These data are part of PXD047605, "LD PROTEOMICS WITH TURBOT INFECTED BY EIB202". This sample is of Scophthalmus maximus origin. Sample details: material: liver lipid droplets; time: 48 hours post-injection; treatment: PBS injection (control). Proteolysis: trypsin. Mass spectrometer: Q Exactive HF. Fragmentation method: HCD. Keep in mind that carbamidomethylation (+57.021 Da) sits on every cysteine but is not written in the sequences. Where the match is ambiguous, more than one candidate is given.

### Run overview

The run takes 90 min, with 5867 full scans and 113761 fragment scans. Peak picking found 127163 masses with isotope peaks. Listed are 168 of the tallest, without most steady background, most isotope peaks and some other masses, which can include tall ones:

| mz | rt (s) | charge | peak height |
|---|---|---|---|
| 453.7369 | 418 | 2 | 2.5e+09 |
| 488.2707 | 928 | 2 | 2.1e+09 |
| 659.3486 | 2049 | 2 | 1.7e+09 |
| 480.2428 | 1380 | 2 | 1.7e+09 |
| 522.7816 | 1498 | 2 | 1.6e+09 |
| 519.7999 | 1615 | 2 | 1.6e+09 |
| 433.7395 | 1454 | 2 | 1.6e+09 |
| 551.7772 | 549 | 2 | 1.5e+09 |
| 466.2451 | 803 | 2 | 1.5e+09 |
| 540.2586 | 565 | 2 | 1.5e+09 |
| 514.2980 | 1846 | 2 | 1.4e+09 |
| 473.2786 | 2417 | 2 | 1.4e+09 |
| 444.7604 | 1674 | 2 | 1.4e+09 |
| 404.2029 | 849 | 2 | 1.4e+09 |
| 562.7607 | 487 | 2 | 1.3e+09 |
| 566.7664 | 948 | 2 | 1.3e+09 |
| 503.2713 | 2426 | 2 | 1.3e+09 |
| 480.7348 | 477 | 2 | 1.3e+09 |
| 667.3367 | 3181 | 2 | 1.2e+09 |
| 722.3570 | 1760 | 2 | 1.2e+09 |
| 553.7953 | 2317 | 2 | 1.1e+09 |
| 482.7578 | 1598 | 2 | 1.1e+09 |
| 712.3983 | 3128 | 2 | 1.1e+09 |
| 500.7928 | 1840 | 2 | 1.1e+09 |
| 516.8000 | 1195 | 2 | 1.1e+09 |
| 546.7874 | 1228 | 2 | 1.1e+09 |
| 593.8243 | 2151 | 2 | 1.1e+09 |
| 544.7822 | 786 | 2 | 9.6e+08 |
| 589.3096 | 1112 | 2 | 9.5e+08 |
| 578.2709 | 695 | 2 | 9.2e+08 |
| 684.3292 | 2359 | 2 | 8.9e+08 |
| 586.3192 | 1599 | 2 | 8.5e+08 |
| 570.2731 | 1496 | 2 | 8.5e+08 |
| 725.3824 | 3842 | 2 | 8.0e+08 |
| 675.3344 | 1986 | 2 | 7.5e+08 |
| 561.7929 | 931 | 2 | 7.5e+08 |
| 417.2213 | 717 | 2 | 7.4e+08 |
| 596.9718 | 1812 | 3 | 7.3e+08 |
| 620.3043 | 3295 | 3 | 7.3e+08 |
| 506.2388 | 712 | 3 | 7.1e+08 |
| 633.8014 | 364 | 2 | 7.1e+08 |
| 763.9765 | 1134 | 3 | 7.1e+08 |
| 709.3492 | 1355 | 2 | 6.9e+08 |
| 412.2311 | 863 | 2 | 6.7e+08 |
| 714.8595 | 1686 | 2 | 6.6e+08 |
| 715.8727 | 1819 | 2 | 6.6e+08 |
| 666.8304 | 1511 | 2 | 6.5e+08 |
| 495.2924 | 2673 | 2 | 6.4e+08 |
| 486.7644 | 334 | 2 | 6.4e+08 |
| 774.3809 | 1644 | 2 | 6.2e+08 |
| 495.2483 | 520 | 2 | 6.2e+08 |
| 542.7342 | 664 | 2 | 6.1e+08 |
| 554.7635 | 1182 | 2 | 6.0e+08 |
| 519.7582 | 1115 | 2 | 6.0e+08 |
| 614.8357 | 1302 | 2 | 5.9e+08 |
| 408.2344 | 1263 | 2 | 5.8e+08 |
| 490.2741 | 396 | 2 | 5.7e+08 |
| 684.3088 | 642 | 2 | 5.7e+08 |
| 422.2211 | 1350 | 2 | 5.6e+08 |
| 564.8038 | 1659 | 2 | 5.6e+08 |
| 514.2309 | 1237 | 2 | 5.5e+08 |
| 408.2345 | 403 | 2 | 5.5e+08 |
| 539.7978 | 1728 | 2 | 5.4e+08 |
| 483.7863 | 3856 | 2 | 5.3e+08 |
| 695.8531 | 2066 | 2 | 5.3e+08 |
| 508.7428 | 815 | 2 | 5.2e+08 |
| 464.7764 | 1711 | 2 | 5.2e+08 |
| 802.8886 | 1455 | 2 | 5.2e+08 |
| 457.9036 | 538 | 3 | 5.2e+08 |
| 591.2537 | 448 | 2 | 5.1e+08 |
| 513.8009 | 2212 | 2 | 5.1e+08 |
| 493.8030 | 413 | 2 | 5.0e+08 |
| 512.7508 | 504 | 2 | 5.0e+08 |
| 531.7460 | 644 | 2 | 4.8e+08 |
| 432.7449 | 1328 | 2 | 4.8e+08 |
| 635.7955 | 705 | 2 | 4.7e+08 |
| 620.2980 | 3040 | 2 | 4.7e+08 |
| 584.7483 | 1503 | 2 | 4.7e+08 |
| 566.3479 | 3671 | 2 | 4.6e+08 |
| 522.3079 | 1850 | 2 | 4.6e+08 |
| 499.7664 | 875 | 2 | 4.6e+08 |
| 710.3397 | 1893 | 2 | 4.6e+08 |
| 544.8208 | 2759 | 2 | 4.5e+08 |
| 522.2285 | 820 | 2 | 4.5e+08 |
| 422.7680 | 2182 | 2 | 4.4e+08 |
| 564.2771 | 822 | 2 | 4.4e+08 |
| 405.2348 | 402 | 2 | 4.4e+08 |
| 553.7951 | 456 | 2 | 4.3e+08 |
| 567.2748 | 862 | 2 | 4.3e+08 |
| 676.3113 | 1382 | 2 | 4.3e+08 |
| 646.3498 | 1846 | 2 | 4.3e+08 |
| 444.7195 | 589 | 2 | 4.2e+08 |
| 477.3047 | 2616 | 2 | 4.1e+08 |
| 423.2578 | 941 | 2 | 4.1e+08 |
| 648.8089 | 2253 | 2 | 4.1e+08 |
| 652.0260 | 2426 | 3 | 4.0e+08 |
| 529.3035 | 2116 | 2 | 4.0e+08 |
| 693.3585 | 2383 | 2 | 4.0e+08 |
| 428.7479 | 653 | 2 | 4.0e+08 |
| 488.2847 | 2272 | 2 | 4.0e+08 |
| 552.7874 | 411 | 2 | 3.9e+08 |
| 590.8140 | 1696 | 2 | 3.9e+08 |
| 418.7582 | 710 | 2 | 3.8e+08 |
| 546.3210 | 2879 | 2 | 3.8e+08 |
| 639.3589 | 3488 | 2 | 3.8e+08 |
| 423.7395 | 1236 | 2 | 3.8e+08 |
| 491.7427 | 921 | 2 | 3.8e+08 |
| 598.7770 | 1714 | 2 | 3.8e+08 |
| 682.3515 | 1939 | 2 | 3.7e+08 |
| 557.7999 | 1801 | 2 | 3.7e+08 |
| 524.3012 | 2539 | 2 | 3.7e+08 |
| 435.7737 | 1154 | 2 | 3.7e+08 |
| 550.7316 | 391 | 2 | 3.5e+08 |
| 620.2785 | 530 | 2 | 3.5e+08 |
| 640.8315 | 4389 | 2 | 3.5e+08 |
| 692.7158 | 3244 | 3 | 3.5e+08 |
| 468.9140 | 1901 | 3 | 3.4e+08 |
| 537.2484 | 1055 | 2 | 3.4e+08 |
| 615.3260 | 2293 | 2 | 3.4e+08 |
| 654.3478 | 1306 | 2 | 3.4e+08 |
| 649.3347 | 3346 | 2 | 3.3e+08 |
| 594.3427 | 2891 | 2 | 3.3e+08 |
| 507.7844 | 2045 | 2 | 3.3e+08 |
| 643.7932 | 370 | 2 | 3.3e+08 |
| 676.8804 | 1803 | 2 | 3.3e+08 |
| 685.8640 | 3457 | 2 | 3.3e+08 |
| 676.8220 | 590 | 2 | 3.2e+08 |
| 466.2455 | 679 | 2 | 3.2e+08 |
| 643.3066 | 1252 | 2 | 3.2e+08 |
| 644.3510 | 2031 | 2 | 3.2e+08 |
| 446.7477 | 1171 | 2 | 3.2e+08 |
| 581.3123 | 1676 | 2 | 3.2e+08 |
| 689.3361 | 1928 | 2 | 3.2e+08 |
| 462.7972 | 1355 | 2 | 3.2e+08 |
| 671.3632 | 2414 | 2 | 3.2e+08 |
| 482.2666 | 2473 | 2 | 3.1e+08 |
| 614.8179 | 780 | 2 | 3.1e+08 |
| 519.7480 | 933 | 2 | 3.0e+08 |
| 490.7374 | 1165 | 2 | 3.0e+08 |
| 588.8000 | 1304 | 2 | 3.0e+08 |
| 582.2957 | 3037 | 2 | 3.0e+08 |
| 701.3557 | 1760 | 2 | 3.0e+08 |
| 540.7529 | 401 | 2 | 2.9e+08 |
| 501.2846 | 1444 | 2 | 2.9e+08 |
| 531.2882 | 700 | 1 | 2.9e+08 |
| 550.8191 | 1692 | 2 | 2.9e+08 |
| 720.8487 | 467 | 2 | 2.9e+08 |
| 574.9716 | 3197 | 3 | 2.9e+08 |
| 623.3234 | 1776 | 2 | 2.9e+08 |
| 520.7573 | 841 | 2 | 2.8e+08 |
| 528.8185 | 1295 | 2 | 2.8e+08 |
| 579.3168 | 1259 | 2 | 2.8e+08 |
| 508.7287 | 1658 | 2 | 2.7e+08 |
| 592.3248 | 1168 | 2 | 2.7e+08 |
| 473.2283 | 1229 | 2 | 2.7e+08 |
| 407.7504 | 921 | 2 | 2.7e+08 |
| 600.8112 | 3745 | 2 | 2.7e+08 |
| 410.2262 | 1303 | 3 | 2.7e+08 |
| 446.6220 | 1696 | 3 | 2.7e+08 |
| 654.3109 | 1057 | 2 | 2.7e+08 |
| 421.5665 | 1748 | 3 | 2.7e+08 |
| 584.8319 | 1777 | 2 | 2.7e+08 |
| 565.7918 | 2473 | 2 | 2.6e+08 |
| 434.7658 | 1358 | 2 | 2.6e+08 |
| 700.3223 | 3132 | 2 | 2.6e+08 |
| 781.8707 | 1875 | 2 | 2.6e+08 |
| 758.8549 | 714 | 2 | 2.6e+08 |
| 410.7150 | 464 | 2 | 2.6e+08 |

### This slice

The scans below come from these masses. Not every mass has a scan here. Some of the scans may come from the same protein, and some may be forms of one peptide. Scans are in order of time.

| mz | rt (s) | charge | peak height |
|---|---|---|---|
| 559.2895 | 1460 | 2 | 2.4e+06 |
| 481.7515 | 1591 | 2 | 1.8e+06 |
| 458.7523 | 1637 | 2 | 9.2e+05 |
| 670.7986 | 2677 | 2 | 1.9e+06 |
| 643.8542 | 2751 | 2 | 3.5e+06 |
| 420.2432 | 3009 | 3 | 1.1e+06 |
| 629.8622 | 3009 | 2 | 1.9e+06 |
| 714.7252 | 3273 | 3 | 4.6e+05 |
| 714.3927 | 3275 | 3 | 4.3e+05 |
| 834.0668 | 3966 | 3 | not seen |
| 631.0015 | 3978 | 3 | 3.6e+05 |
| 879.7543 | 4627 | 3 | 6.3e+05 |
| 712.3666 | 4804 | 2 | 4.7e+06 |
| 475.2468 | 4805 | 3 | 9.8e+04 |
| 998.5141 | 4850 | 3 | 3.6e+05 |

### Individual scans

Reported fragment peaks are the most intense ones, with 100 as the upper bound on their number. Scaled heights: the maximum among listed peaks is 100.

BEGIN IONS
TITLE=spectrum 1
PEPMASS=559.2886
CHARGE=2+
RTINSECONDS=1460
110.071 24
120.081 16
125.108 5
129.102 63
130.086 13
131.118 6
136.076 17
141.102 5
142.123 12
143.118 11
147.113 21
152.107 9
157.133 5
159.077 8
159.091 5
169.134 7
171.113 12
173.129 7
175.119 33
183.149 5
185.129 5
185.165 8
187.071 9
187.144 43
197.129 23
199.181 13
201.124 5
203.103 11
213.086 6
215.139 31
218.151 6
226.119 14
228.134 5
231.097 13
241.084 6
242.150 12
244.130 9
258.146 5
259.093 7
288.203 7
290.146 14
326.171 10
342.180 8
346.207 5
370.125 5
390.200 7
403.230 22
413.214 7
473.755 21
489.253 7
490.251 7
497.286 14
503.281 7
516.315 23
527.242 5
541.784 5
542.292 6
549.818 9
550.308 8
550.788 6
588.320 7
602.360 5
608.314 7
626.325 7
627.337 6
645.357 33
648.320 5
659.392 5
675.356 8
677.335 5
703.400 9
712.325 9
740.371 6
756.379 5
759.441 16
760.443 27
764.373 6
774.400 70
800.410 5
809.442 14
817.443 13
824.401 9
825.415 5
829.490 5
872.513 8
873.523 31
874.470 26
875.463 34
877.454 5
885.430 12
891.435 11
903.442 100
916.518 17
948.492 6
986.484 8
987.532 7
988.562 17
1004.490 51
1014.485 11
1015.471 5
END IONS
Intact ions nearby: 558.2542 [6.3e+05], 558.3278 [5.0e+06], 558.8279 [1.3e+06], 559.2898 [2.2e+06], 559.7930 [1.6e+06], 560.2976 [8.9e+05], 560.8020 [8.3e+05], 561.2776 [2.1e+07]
Candidate sequences:
- LTEEELIDR (0.99)
Source protein: Putative BMP-2-inducible protein kinase (SMAX5B_019305, A0A2U9BUU0)
Interpreted peaks: y7 at 903.44; y6 at 774.40; y8 at 1004.49; a2 at 187.14; y1 at 175.12; y5 at 645.36; b2 at 215.14; y4 at 516.32; b2-H2O at 197.13; y3 at 403.23; y2 at 290.15; y7-H2O at 885.43; b3-H2O at 326.17; y8-H2O at 986.48
Probable second peptide in the scan: DAINTVINEK (2+), giving y1 at 147.11; b2 at 187.07; y3 at 390.20; y4 at 503.28; y6 at 703.40; y7 at 817.44

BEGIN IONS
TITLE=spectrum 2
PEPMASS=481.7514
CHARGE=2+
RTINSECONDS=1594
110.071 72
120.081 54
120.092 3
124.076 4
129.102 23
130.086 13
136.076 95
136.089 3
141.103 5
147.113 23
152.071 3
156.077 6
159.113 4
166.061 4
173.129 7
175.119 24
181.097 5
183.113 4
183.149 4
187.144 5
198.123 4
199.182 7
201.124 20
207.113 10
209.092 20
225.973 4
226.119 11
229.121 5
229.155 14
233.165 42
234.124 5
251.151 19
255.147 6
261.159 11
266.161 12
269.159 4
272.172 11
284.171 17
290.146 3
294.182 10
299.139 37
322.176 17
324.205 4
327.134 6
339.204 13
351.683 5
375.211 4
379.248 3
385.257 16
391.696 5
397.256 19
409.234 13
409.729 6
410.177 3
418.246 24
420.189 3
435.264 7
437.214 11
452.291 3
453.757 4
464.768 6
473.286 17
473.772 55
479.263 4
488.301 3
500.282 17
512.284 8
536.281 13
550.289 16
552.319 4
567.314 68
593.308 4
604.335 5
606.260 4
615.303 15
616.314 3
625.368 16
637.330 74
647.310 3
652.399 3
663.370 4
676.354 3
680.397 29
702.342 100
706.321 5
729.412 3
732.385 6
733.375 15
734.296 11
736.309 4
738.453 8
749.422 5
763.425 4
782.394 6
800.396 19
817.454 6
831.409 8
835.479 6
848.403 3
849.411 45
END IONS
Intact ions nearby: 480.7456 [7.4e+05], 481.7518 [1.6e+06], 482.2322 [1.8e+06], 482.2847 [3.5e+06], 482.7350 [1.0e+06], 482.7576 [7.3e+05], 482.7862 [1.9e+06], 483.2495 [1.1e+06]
Candidate sequences:
- IFSDDIPR (0.98)
Source protein: Distal membrane-arm assembly complex protein 2 (SMAX5B_000693, A0A2U9B5T4)
Interpreted peaks: y6 at 702.34; immonium F at 120.08; y7 at 849.41; a2 at 233.17; y1 at 175.12; y4 at 500.28; y3 at 385.26; y5 at 615.30; b2 at 261.16; y2 at 272.17; y7-H2O at 831.41; y2-NH3 at 255.15
Probable second peptide in the scan: YYTVFDR (2+), giving y2 at 290.15; b2 at 327.13; y3 at 437.21; y4 at 536.28; y5 at 637.33; y6 at 800.40

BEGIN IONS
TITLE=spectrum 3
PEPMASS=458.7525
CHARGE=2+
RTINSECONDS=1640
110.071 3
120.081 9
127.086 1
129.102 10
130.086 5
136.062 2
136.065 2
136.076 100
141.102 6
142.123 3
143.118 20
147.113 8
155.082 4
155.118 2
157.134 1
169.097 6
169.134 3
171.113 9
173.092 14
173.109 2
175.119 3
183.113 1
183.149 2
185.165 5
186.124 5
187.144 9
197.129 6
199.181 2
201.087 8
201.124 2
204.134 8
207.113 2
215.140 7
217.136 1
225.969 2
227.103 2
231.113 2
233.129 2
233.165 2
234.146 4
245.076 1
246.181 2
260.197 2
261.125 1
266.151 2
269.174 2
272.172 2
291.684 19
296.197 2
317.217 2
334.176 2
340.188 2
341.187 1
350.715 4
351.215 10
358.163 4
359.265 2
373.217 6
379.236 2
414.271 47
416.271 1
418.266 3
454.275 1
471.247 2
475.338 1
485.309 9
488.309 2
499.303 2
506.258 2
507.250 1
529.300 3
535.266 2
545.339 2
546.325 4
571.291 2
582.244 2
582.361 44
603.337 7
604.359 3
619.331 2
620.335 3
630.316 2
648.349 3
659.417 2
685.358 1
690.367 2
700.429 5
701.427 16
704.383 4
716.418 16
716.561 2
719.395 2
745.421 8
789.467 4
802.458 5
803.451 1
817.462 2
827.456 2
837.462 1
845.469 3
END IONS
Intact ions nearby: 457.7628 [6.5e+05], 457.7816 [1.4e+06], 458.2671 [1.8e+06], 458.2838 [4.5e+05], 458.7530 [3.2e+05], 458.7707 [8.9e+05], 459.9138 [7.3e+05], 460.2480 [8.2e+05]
Candidate sequences:
- AELDELVK (0.90)
Source protein: Distal membrane-arm assembly complex protein 2 (SMAX5B_000693, A0A2U9B5T4)
Interpreted peaks: y6 at 716.42; a2 at 173.09; y1-H2O at 129.10; b2 at 201.09; y1 at 147.11; y5 at 603.34; y1-NH3 at 130.09; y7 at 845.47; y2 at 246.18; y4 at 488.31; y3 at 359.27; y7-H2O at 827.46

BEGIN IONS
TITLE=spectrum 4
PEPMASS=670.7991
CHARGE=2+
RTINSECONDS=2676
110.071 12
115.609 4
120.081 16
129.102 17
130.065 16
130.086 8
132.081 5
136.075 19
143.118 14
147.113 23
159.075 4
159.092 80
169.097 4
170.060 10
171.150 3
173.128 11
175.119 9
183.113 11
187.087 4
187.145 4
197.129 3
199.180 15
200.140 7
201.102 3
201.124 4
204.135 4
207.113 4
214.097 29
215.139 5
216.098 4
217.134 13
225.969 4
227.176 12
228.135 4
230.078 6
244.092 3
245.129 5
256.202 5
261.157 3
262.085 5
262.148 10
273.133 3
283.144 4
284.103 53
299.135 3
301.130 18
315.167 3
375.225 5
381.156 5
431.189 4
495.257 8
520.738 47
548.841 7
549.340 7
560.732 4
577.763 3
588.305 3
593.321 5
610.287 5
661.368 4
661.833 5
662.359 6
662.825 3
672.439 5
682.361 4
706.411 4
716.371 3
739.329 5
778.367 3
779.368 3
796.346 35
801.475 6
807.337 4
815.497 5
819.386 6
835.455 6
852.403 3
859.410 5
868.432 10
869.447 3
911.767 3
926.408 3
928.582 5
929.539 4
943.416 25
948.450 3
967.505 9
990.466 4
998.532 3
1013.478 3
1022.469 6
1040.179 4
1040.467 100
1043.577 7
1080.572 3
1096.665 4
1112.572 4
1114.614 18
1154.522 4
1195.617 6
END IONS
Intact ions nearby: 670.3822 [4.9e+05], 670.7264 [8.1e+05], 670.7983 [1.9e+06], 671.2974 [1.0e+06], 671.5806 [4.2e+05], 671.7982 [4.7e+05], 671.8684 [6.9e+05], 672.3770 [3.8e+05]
Candidate sequences:
- WNPFGEDNFSK (0.99)
Source protein: Putative BMP-2-inducible protein kinase (SMAX5B_019305, A0A2U9BUU0)
Interpreted peaks: y9 at 1040.47; immonium W at 159.09; b2-NH3 at 284.10; y9++ at 520.74; y7 at 796.35; y8 at 943.42; y1 at 147.11; b2 at 301.13; y1-H2O at 129.10; immonium F at 120.08; internal PF-CO at 217.13; y1-NH3 at 130.09; y4 at 495.26; internal DN at 230.08; y9-H2O at 1022.47; y5 at 610.29; internal PF at 245.13; b3-NH3 at 381.16; y6 at 739.33; y10 at 1154.52; a2 at 273.13; y10++ at 577.76

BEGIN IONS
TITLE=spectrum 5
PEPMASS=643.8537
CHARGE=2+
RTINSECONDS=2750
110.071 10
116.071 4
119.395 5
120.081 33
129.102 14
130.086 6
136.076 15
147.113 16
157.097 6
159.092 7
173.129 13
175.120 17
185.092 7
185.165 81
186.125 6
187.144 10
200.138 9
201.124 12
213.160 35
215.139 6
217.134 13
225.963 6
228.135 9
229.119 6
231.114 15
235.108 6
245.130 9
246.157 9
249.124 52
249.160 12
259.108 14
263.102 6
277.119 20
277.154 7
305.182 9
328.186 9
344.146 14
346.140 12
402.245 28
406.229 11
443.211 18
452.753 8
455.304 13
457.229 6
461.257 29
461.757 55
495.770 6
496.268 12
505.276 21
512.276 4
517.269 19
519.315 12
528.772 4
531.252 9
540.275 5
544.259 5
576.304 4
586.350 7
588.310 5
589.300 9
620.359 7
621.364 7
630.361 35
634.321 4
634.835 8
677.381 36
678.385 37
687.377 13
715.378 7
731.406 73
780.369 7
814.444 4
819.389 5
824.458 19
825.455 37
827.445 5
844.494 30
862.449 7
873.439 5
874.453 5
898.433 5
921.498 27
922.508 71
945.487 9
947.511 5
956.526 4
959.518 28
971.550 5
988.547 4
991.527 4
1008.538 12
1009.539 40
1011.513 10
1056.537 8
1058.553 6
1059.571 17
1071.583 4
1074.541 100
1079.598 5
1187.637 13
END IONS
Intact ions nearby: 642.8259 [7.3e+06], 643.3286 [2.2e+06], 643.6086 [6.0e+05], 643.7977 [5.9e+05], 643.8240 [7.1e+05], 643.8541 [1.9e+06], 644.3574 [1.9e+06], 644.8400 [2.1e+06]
Candidate sequences:
- VLDDLTLDGVAR (0.99)
Source protein: Distal membrane-arm assembly complex protein 2 (SMAX5B_000693, A0A2U9B5T4)
Interpreted peaks: y10 at 1074.54; a2 at 185.17; y7 at 731.41; b2 at 213.16; y6 at 630.36; y8 at 844.49; y9 at 959.52; y4 at 402.25; y5 at 517.27; b4 at 443.21; y1 at 175.12; internal LDD at 344.15; y11 at 1187.64; internal GVA at 228.14; y2 at 246.16; b3 at 328.19; precursor-H2O++ at 634.84; y10-H2O at 1056.54; internal LDDL at 457.23; y10-H2O++ at 528.77

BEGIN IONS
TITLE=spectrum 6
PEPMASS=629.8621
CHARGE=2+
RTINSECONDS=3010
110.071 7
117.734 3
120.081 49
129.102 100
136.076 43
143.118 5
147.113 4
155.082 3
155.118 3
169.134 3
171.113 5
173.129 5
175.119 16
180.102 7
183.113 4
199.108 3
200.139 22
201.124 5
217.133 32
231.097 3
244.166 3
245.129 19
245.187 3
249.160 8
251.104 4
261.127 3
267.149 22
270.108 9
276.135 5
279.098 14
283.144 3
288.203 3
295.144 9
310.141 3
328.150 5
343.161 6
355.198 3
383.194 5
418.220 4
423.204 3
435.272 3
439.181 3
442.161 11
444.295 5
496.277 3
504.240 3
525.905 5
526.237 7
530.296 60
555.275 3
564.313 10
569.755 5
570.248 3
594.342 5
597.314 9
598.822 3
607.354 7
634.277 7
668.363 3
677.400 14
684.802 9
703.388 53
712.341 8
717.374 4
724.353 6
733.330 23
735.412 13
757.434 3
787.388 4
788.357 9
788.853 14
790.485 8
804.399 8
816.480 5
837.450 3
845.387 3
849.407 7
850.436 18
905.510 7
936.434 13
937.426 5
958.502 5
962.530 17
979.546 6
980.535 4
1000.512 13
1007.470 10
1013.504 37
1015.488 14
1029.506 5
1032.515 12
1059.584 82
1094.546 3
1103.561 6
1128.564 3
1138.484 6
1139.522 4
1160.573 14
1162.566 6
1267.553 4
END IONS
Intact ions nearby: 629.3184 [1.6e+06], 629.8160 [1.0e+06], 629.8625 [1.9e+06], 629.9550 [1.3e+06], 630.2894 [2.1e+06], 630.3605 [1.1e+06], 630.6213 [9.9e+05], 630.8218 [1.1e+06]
Candidate sequences:
- AKPGDLIEIFR (0.99)
Source protein: LRAT domain-containing protein (F2P81_002981, A0A6A4TCV3)
Interpreted peaks: y9 at 1059.58; y9++ at 530.30; immonium F at 120.08; b2 at 200.14; y8 at 962.53; y1 at 175.12; y5 at 677.40; y4 at 564.31; internal PGD at 270.11; y6 at 790.49; y7 at 905.51; internal PGDL at 383.19; y10++ at 594.34; b2-NH3 at 183.11; y3 at 435.27; internal PGDLI at 496.28
Probable second peptide in the scan: FFQPTEMASHDFFQR (3+), giving b2 at 295.14; b3 at 423.20; y4 at 597.31; y5 at 712.34; y7 at 936.43; y8 at 1007.47; y10 at 1267.55

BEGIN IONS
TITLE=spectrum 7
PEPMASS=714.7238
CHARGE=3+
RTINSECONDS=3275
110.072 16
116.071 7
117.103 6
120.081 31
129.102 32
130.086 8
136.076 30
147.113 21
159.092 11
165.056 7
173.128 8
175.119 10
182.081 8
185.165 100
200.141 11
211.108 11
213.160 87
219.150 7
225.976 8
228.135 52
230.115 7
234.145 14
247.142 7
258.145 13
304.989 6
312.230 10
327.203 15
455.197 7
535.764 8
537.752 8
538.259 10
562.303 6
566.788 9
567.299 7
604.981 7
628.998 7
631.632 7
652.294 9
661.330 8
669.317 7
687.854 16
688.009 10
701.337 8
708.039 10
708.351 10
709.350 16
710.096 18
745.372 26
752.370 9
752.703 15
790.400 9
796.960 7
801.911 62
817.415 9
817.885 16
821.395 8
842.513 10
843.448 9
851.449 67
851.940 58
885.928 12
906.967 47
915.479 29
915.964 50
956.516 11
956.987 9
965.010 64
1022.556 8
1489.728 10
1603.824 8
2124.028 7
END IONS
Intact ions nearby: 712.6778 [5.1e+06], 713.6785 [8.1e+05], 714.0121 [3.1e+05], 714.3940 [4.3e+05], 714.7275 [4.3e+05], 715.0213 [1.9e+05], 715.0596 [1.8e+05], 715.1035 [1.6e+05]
Candidate sequences:
- VIVQVLDENDNRPLFLEK selected as M+1 (0.90)
Source protein: Protocadherin Fat 1 (F2P81_010062, A0A6A4SYL1)
Interpreted peaks: a2 at 185.17; b2 at 213.16; y14++ at 851.45; y16++ at 965.01; y13++ at 801.91; internal VQ at 228.14; y15-NH3++ at 906.97; y1-H2O at 129.10; immonium F at 120.08; y15++ at 915.48; y12++ at 745.37; y1 at 147.11; y11++ at 687.85; internal VQV at 327.20; y2-H2O at 258.15; internal VQ-CO at 200.14; b3 at 312.23; y12 at 1489.73; y1-NH3 at 130.09

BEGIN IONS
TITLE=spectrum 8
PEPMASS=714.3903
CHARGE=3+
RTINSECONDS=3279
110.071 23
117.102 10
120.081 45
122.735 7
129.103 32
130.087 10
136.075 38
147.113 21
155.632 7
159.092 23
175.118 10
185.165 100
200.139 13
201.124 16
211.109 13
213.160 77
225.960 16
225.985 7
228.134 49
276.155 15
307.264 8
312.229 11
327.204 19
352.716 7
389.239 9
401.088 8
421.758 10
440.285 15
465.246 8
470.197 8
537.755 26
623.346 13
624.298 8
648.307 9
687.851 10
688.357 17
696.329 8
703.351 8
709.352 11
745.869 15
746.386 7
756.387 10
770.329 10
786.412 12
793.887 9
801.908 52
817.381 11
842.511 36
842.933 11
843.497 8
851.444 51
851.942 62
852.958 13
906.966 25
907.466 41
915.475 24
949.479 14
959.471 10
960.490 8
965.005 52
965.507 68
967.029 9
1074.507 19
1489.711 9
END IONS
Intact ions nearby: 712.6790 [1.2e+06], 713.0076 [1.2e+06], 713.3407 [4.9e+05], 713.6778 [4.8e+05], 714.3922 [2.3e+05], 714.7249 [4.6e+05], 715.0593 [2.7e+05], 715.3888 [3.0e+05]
Candidate sequences:
- VIVQVLDENDNRPLFLEK (0.99)
Source protein: Protocadherin Fat 1 (F2P81_010062, A0A6A4SYL1)
Interpreted peaks: a2 at 185.17; b2 at 213.16; y16++ iso1 at 965.51; y14++ iso1 at 851.94; y13++ at 801.91; y16++ at 965.01; y14++ at 851.44; internal VQ at 228.13; immonium F at 120.08; y15-NH3++ iso1 at 907.47; y1-H2O at 129.10; y15-NH3++ at 906.97; y15++ at 915.48; y1 at 147.11; internal VQV at 327.20; y11++ iso1 at 688.36; y2 at 276.16; b4 at 440.29; internal VQ-CO at 200.14; y14-NH3++ at 842.93; b3 at 312.23; y1-NH3 at 130.09; y11++ at 687.85; y12 at 1489.71; y3 at 389.24

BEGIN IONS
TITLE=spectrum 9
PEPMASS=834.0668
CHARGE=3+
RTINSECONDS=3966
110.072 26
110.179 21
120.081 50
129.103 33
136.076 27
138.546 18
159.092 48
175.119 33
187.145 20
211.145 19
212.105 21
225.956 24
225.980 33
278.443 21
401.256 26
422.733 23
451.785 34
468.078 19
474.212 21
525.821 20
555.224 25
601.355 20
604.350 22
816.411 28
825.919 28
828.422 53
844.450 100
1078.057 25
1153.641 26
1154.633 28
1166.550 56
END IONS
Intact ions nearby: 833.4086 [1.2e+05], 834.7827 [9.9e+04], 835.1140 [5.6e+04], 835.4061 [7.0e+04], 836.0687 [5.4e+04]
Candidate sequences: no peptide assigned

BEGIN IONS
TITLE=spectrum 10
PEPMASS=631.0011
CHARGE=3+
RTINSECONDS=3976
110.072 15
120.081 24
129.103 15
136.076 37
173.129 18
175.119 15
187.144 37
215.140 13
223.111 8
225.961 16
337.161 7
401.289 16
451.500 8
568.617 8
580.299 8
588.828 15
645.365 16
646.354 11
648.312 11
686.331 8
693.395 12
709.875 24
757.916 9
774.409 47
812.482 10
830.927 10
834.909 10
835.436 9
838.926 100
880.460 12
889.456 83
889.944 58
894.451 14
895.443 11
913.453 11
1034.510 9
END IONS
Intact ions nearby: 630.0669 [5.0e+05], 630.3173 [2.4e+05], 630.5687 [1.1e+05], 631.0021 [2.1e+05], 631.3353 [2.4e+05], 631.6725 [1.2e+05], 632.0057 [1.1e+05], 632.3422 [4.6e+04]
Candidate sequences:
- LTEEELIDREFDLLR (0.99)
Source protein: Putative BMP-2-inducible protein kinase (SMAX5B_019305, A0A2U9BUU0)
Interpreted peaks: y13++ at 838.93; y14++ at 889.46; y12++ at 774.41; a2 at 187.14; immonium F at 120.08; y10++ at 645.37; y3 at 401.29; y1 at 175.12; y9++ at 588.83; b2 at 215.14; y14-H2O++ at 880.46; y5-NH3 at 646.35

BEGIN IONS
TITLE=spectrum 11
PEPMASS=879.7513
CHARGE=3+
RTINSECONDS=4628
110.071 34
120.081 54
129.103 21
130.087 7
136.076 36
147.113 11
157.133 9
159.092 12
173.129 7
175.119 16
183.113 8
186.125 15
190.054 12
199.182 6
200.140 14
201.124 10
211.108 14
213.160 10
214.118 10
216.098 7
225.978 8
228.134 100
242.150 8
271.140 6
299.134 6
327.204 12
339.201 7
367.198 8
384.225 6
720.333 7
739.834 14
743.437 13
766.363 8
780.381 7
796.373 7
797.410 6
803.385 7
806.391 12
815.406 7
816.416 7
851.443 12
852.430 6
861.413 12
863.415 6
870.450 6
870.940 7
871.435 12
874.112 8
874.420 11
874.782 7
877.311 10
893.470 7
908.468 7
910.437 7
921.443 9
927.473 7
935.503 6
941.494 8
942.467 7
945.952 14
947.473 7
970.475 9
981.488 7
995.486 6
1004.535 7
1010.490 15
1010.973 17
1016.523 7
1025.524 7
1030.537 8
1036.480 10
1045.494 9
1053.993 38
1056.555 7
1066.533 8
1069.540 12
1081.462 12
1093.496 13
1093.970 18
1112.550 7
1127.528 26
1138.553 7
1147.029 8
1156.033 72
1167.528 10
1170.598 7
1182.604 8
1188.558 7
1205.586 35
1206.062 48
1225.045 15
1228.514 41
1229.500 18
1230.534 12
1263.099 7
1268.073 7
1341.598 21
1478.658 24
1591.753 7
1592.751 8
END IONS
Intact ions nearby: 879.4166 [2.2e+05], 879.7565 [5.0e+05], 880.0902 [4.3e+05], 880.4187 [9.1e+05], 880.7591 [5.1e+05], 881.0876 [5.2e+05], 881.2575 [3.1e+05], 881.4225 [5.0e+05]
Candidate sequences:
- LNVGFSEAEVLHIFCDTCEAVAR (0.99)
Source protein: Putative BMP-2-inducible protein kinase (SMAX5B_019305, A0A2U9BUU0)
Interpreted peaks: b2 at 228.13; y20++ at 1156.03; immonium F at 120.08; y10 at 1228.51; y18++ at 1053.99; y21++ at 1205.59; immonium H at 110.07; y19++ at 1127.53; y12 at 1478.66; y11 at 1341.60; y1 at 175.12; internal NV-CO at 186.13; a2 at 200.14; b2-NH3 at 211.11; y12++ at 739.83; y16++ at 945.95; y9 at 1081.46; b3 at 327.20; y7 at 806.39; internal VL at 213.16; internal NV at 214.12; b20++ at 1147.03; y13 iso1 at 1592.75; internal AVA at 242.15; b4-NH3 at 367.20; y13++ at 796.37; y13 at 1591.75; y15++ at 910.44; b4 at 384.23; internal NVG at 271.14

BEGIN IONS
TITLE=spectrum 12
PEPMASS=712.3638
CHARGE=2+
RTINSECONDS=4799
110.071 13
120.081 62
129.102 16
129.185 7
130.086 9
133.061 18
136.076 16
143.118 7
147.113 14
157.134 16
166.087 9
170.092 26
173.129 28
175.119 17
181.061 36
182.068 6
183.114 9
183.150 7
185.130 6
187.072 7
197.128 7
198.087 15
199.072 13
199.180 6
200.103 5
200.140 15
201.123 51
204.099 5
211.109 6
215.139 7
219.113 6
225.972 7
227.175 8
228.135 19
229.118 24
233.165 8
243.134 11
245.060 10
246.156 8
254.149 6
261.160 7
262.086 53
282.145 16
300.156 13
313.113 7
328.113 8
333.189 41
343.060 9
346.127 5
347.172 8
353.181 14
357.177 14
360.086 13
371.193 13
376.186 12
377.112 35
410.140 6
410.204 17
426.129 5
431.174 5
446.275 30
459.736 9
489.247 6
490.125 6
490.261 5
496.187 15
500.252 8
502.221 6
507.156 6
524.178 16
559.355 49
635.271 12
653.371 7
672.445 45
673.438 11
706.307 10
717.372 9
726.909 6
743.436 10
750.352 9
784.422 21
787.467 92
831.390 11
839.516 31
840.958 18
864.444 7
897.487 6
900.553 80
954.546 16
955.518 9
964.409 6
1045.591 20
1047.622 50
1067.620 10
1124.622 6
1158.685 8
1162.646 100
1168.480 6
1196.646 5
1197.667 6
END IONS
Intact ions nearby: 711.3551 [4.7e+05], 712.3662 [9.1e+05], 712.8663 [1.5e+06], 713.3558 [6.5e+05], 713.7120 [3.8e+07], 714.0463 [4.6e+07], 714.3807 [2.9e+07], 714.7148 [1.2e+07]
Candidate sequences:
- NM(ox)DFLDILLSAR (0.99)
Source protein: Cytochrome P450 (SMAX5B_012045, A0A2U9AXB8)
Interpreted peaks: y10 at 1162.65; y7 at 787.47; y8 at 900.55; immonium F at 120.08; b2 at 262.09; internal LS at 201.12; y9 at 1047.62; y5 at 559.36; y6 at 672.45; y3 at 333.19; b3 at 377.11; y4 at 446.28; internal LS-CO at 173.13; internal LD at 229.12; y1 at 175.12; b4 at 524.18; b2-CH4SO at 198.09; a4 at 496.19; b3-NH3 at 360.09; internal DFL at 376.19; b2-NH3 at 245.06; internal LS-H2O at 183.11; internal IL at 227.18; y2 at 246.16; internal FL-CO at 233.17; internal FL at 261.16; b3-CH4SO at 313.11; b4-NH3 at 507.16; internal IL-CO at 199.18; internal M(ox)DF at 410.14

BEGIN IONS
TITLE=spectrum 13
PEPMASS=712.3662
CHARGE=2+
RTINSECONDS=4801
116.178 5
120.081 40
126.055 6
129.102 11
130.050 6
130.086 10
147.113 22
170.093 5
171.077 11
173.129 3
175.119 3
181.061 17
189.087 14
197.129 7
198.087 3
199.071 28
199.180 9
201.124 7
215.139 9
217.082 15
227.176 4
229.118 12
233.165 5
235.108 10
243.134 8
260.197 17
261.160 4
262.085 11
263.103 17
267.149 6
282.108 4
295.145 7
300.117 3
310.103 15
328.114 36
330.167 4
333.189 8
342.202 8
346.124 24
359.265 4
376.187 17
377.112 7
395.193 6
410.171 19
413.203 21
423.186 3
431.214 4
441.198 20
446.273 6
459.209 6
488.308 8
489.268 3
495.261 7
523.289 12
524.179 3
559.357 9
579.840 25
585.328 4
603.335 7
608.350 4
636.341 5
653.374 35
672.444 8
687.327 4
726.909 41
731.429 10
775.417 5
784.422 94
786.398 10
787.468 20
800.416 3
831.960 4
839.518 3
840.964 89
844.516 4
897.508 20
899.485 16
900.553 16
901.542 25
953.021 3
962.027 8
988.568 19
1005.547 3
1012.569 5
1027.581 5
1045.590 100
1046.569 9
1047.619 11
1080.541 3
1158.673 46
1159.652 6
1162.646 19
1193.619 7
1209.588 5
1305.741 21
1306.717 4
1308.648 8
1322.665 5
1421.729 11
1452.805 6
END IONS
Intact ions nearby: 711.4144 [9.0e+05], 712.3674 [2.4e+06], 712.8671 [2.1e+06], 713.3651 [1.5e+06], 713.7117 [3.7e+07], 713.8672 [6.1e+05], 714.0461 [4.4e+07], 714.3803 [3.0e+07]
The same precursor as scan 12 and at about the same time. Shared peaks include that scan's y3, y4, y5, y6, y7, y8, y9 and y10.
Candidate sequences:
- NM(ox)DFLDILLSAR (0.90)
Source protein: Cytochrome P450 (SMAX5B_012045, A0A2U9AXB8)
Interpreted peaks: immonium F at 120.08; y7 at 787.47; y10 at 1162.65; y8 at 900.55; y9 at 1047.62; b2 at 262.09; y5 at 559.36; y6 at 672.44; y3 at 333.19; b3 at 377.11; y4 at 446.27; y1 at 175.12; b4 at 524.18; b2-CH4SO at 198.09

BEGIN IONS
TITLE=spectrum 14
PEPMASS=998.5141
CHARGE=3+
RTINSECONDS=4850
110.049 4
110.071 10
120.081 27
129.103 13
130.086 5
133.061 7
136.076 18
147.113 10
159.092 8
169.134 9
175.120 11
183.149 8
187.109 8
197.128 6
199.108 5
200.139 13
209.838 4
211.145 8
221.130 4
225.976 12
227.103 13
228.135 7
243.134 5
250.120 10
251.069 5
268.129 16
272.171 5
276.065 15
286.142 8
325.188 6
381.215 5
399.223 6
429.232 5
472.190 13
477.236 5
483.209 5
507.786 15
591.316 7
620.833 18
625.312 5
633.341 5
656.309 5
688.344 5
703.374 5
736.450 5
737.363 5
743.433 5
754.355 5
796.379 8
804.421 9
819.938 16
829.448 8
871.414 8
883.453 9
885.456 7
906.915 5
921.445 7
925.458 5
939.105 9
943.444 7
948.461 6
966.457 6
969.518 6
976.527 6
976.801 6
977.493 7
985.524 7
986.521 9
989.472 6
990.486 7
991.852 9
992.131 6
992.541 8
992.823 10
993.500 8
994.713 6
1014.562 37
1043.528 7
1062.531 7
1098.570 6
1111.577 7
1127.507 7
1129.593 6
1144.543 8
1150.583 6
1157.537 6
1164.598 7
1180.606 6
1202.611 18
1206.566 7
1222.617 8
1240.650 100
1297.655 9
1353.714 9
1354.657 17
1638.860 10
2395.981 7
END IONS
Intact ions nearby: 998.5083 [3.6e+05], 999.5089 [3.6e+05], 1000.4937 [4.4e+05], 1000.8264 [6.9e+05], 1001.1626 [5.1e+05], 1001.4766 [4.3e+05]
Candidate sequences:
- DCPVPNLFNSPIPTSLPEPLTASEVAAR selected as M+1 (0.90)
Source protein: Putative BMP-2-inducible protein kinase (SMAX5B_019305, A0A2U9BUU0)
Interpreted peaks: y12 at 1240.65; y10 at 1014.56; immonium F at 120.08; y12++ at 620.83; b12 at 1354.66; internal PTS-H2O at 268.13; y16++ at 819.94; y10++ at 507.79; b2 at 276.07; b4 at 472.19; y1 at 175.12; y16 at 1638.86; y13 at 1353.71; y8 at 804.42; b7 at 796.38; internal PTS at 286.14; b8 at 943.44; internal PNL at 325.19; internal IPTS at 399.22; y7 at 703.37

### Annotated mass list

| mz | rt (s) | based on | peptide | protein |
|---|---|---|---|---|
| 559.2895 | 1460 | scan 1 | LTEEELIDR | Putative BMP-2-inducible protein kinase (A0A2U9BUU0) |
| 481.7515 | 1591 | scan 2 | IFSDDIPR | Distal membrane-arm assembly complex protein 2 (A0A2U9B5T4) |
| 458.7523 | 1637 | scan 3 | AELDELVK | Distal membrane-arm assembly complex protein 2 (A0A2U9B5T4) |
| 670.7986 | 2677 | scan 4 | WNPFGEDNFSK | Putative BMP-2-inducible protein kinase (A0A2U9BUU0) |
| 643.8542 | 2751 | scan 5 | VLDDLTLDGVAR | Distal membrane-arm assembly complex protein 2 (A0A2U9B5T4) |
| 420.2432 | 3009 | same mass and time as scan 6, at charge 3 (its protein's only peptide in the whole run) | AKPGDLIEIFR | LRAT domain-containing protein (A0A6A4TCV3) (rests on one peptide) |
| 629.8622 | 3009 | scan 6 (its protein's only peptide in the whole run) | AKPGDLIEIFR | LRAT domain-containing protein (A0A6A4TCV3) (rests on one peptide) |
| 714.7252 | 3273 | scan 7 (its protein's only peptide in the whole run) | VIVQVLDENDNRPLFLEK selected as M+1 | Protocadherin Fat 1 (A0A6A4SYL1) (rests on one peptide) |
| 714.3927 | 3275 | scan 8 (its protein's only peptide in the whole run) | VIVQVLDENDNRPLFLEK | Protocadherin Fat 1 (A0A6A4SYL1) (rests on one peptide) |
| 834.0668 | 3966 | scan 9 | unlabelled | - |
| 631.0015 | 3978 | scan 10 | LTEEELIDREFDLLR | Putative BMP-2-inducible protein kinase (A0A2U9BUU0) |
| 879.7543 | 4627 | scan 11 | LNVGFSEAEVLHIFCDTCEAVAR | Putative BMP-2-inducible protein kinase (A0A2U9BUU0) |
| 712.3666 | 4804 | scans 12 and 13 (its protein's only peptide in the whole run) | NM(ox)DFLDILLSAR | Cytochrome P450 (A0A2U9AXB8) (rests on one peptide) |
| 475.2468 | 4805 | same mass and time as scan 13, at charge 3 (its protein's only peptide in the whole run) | NM(ox)DFLDILLSAR | Cytochrome P450 (A0A2U9AXB8) (rests on one peptide) |
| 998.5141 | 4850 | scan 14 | DCPVPNLFNSPIPTSLPEPLTASEVAAR selected as M+1 | Putative BMP-2-inducible protein kinase (A0A2U9BUU0) |

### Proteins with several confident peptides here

- Scans 1, 4, 10, 11 and 14: 5 peptides of Putative BMP-2-inducible protein kinase (SMAX5B_019305, A0A2U9BUU0). These scans cover residues 106-128, 282-309 and 595-620 of its 1128 residues.
- Scans 2, 3 and 5: 3 peptides of Distal membrane-arm assembly complex protein 2 (SMAX5B_000693, A0A2U9B5T4). These scans cover residues 323-334, 478-485 and 603-610 of its 1435 residues.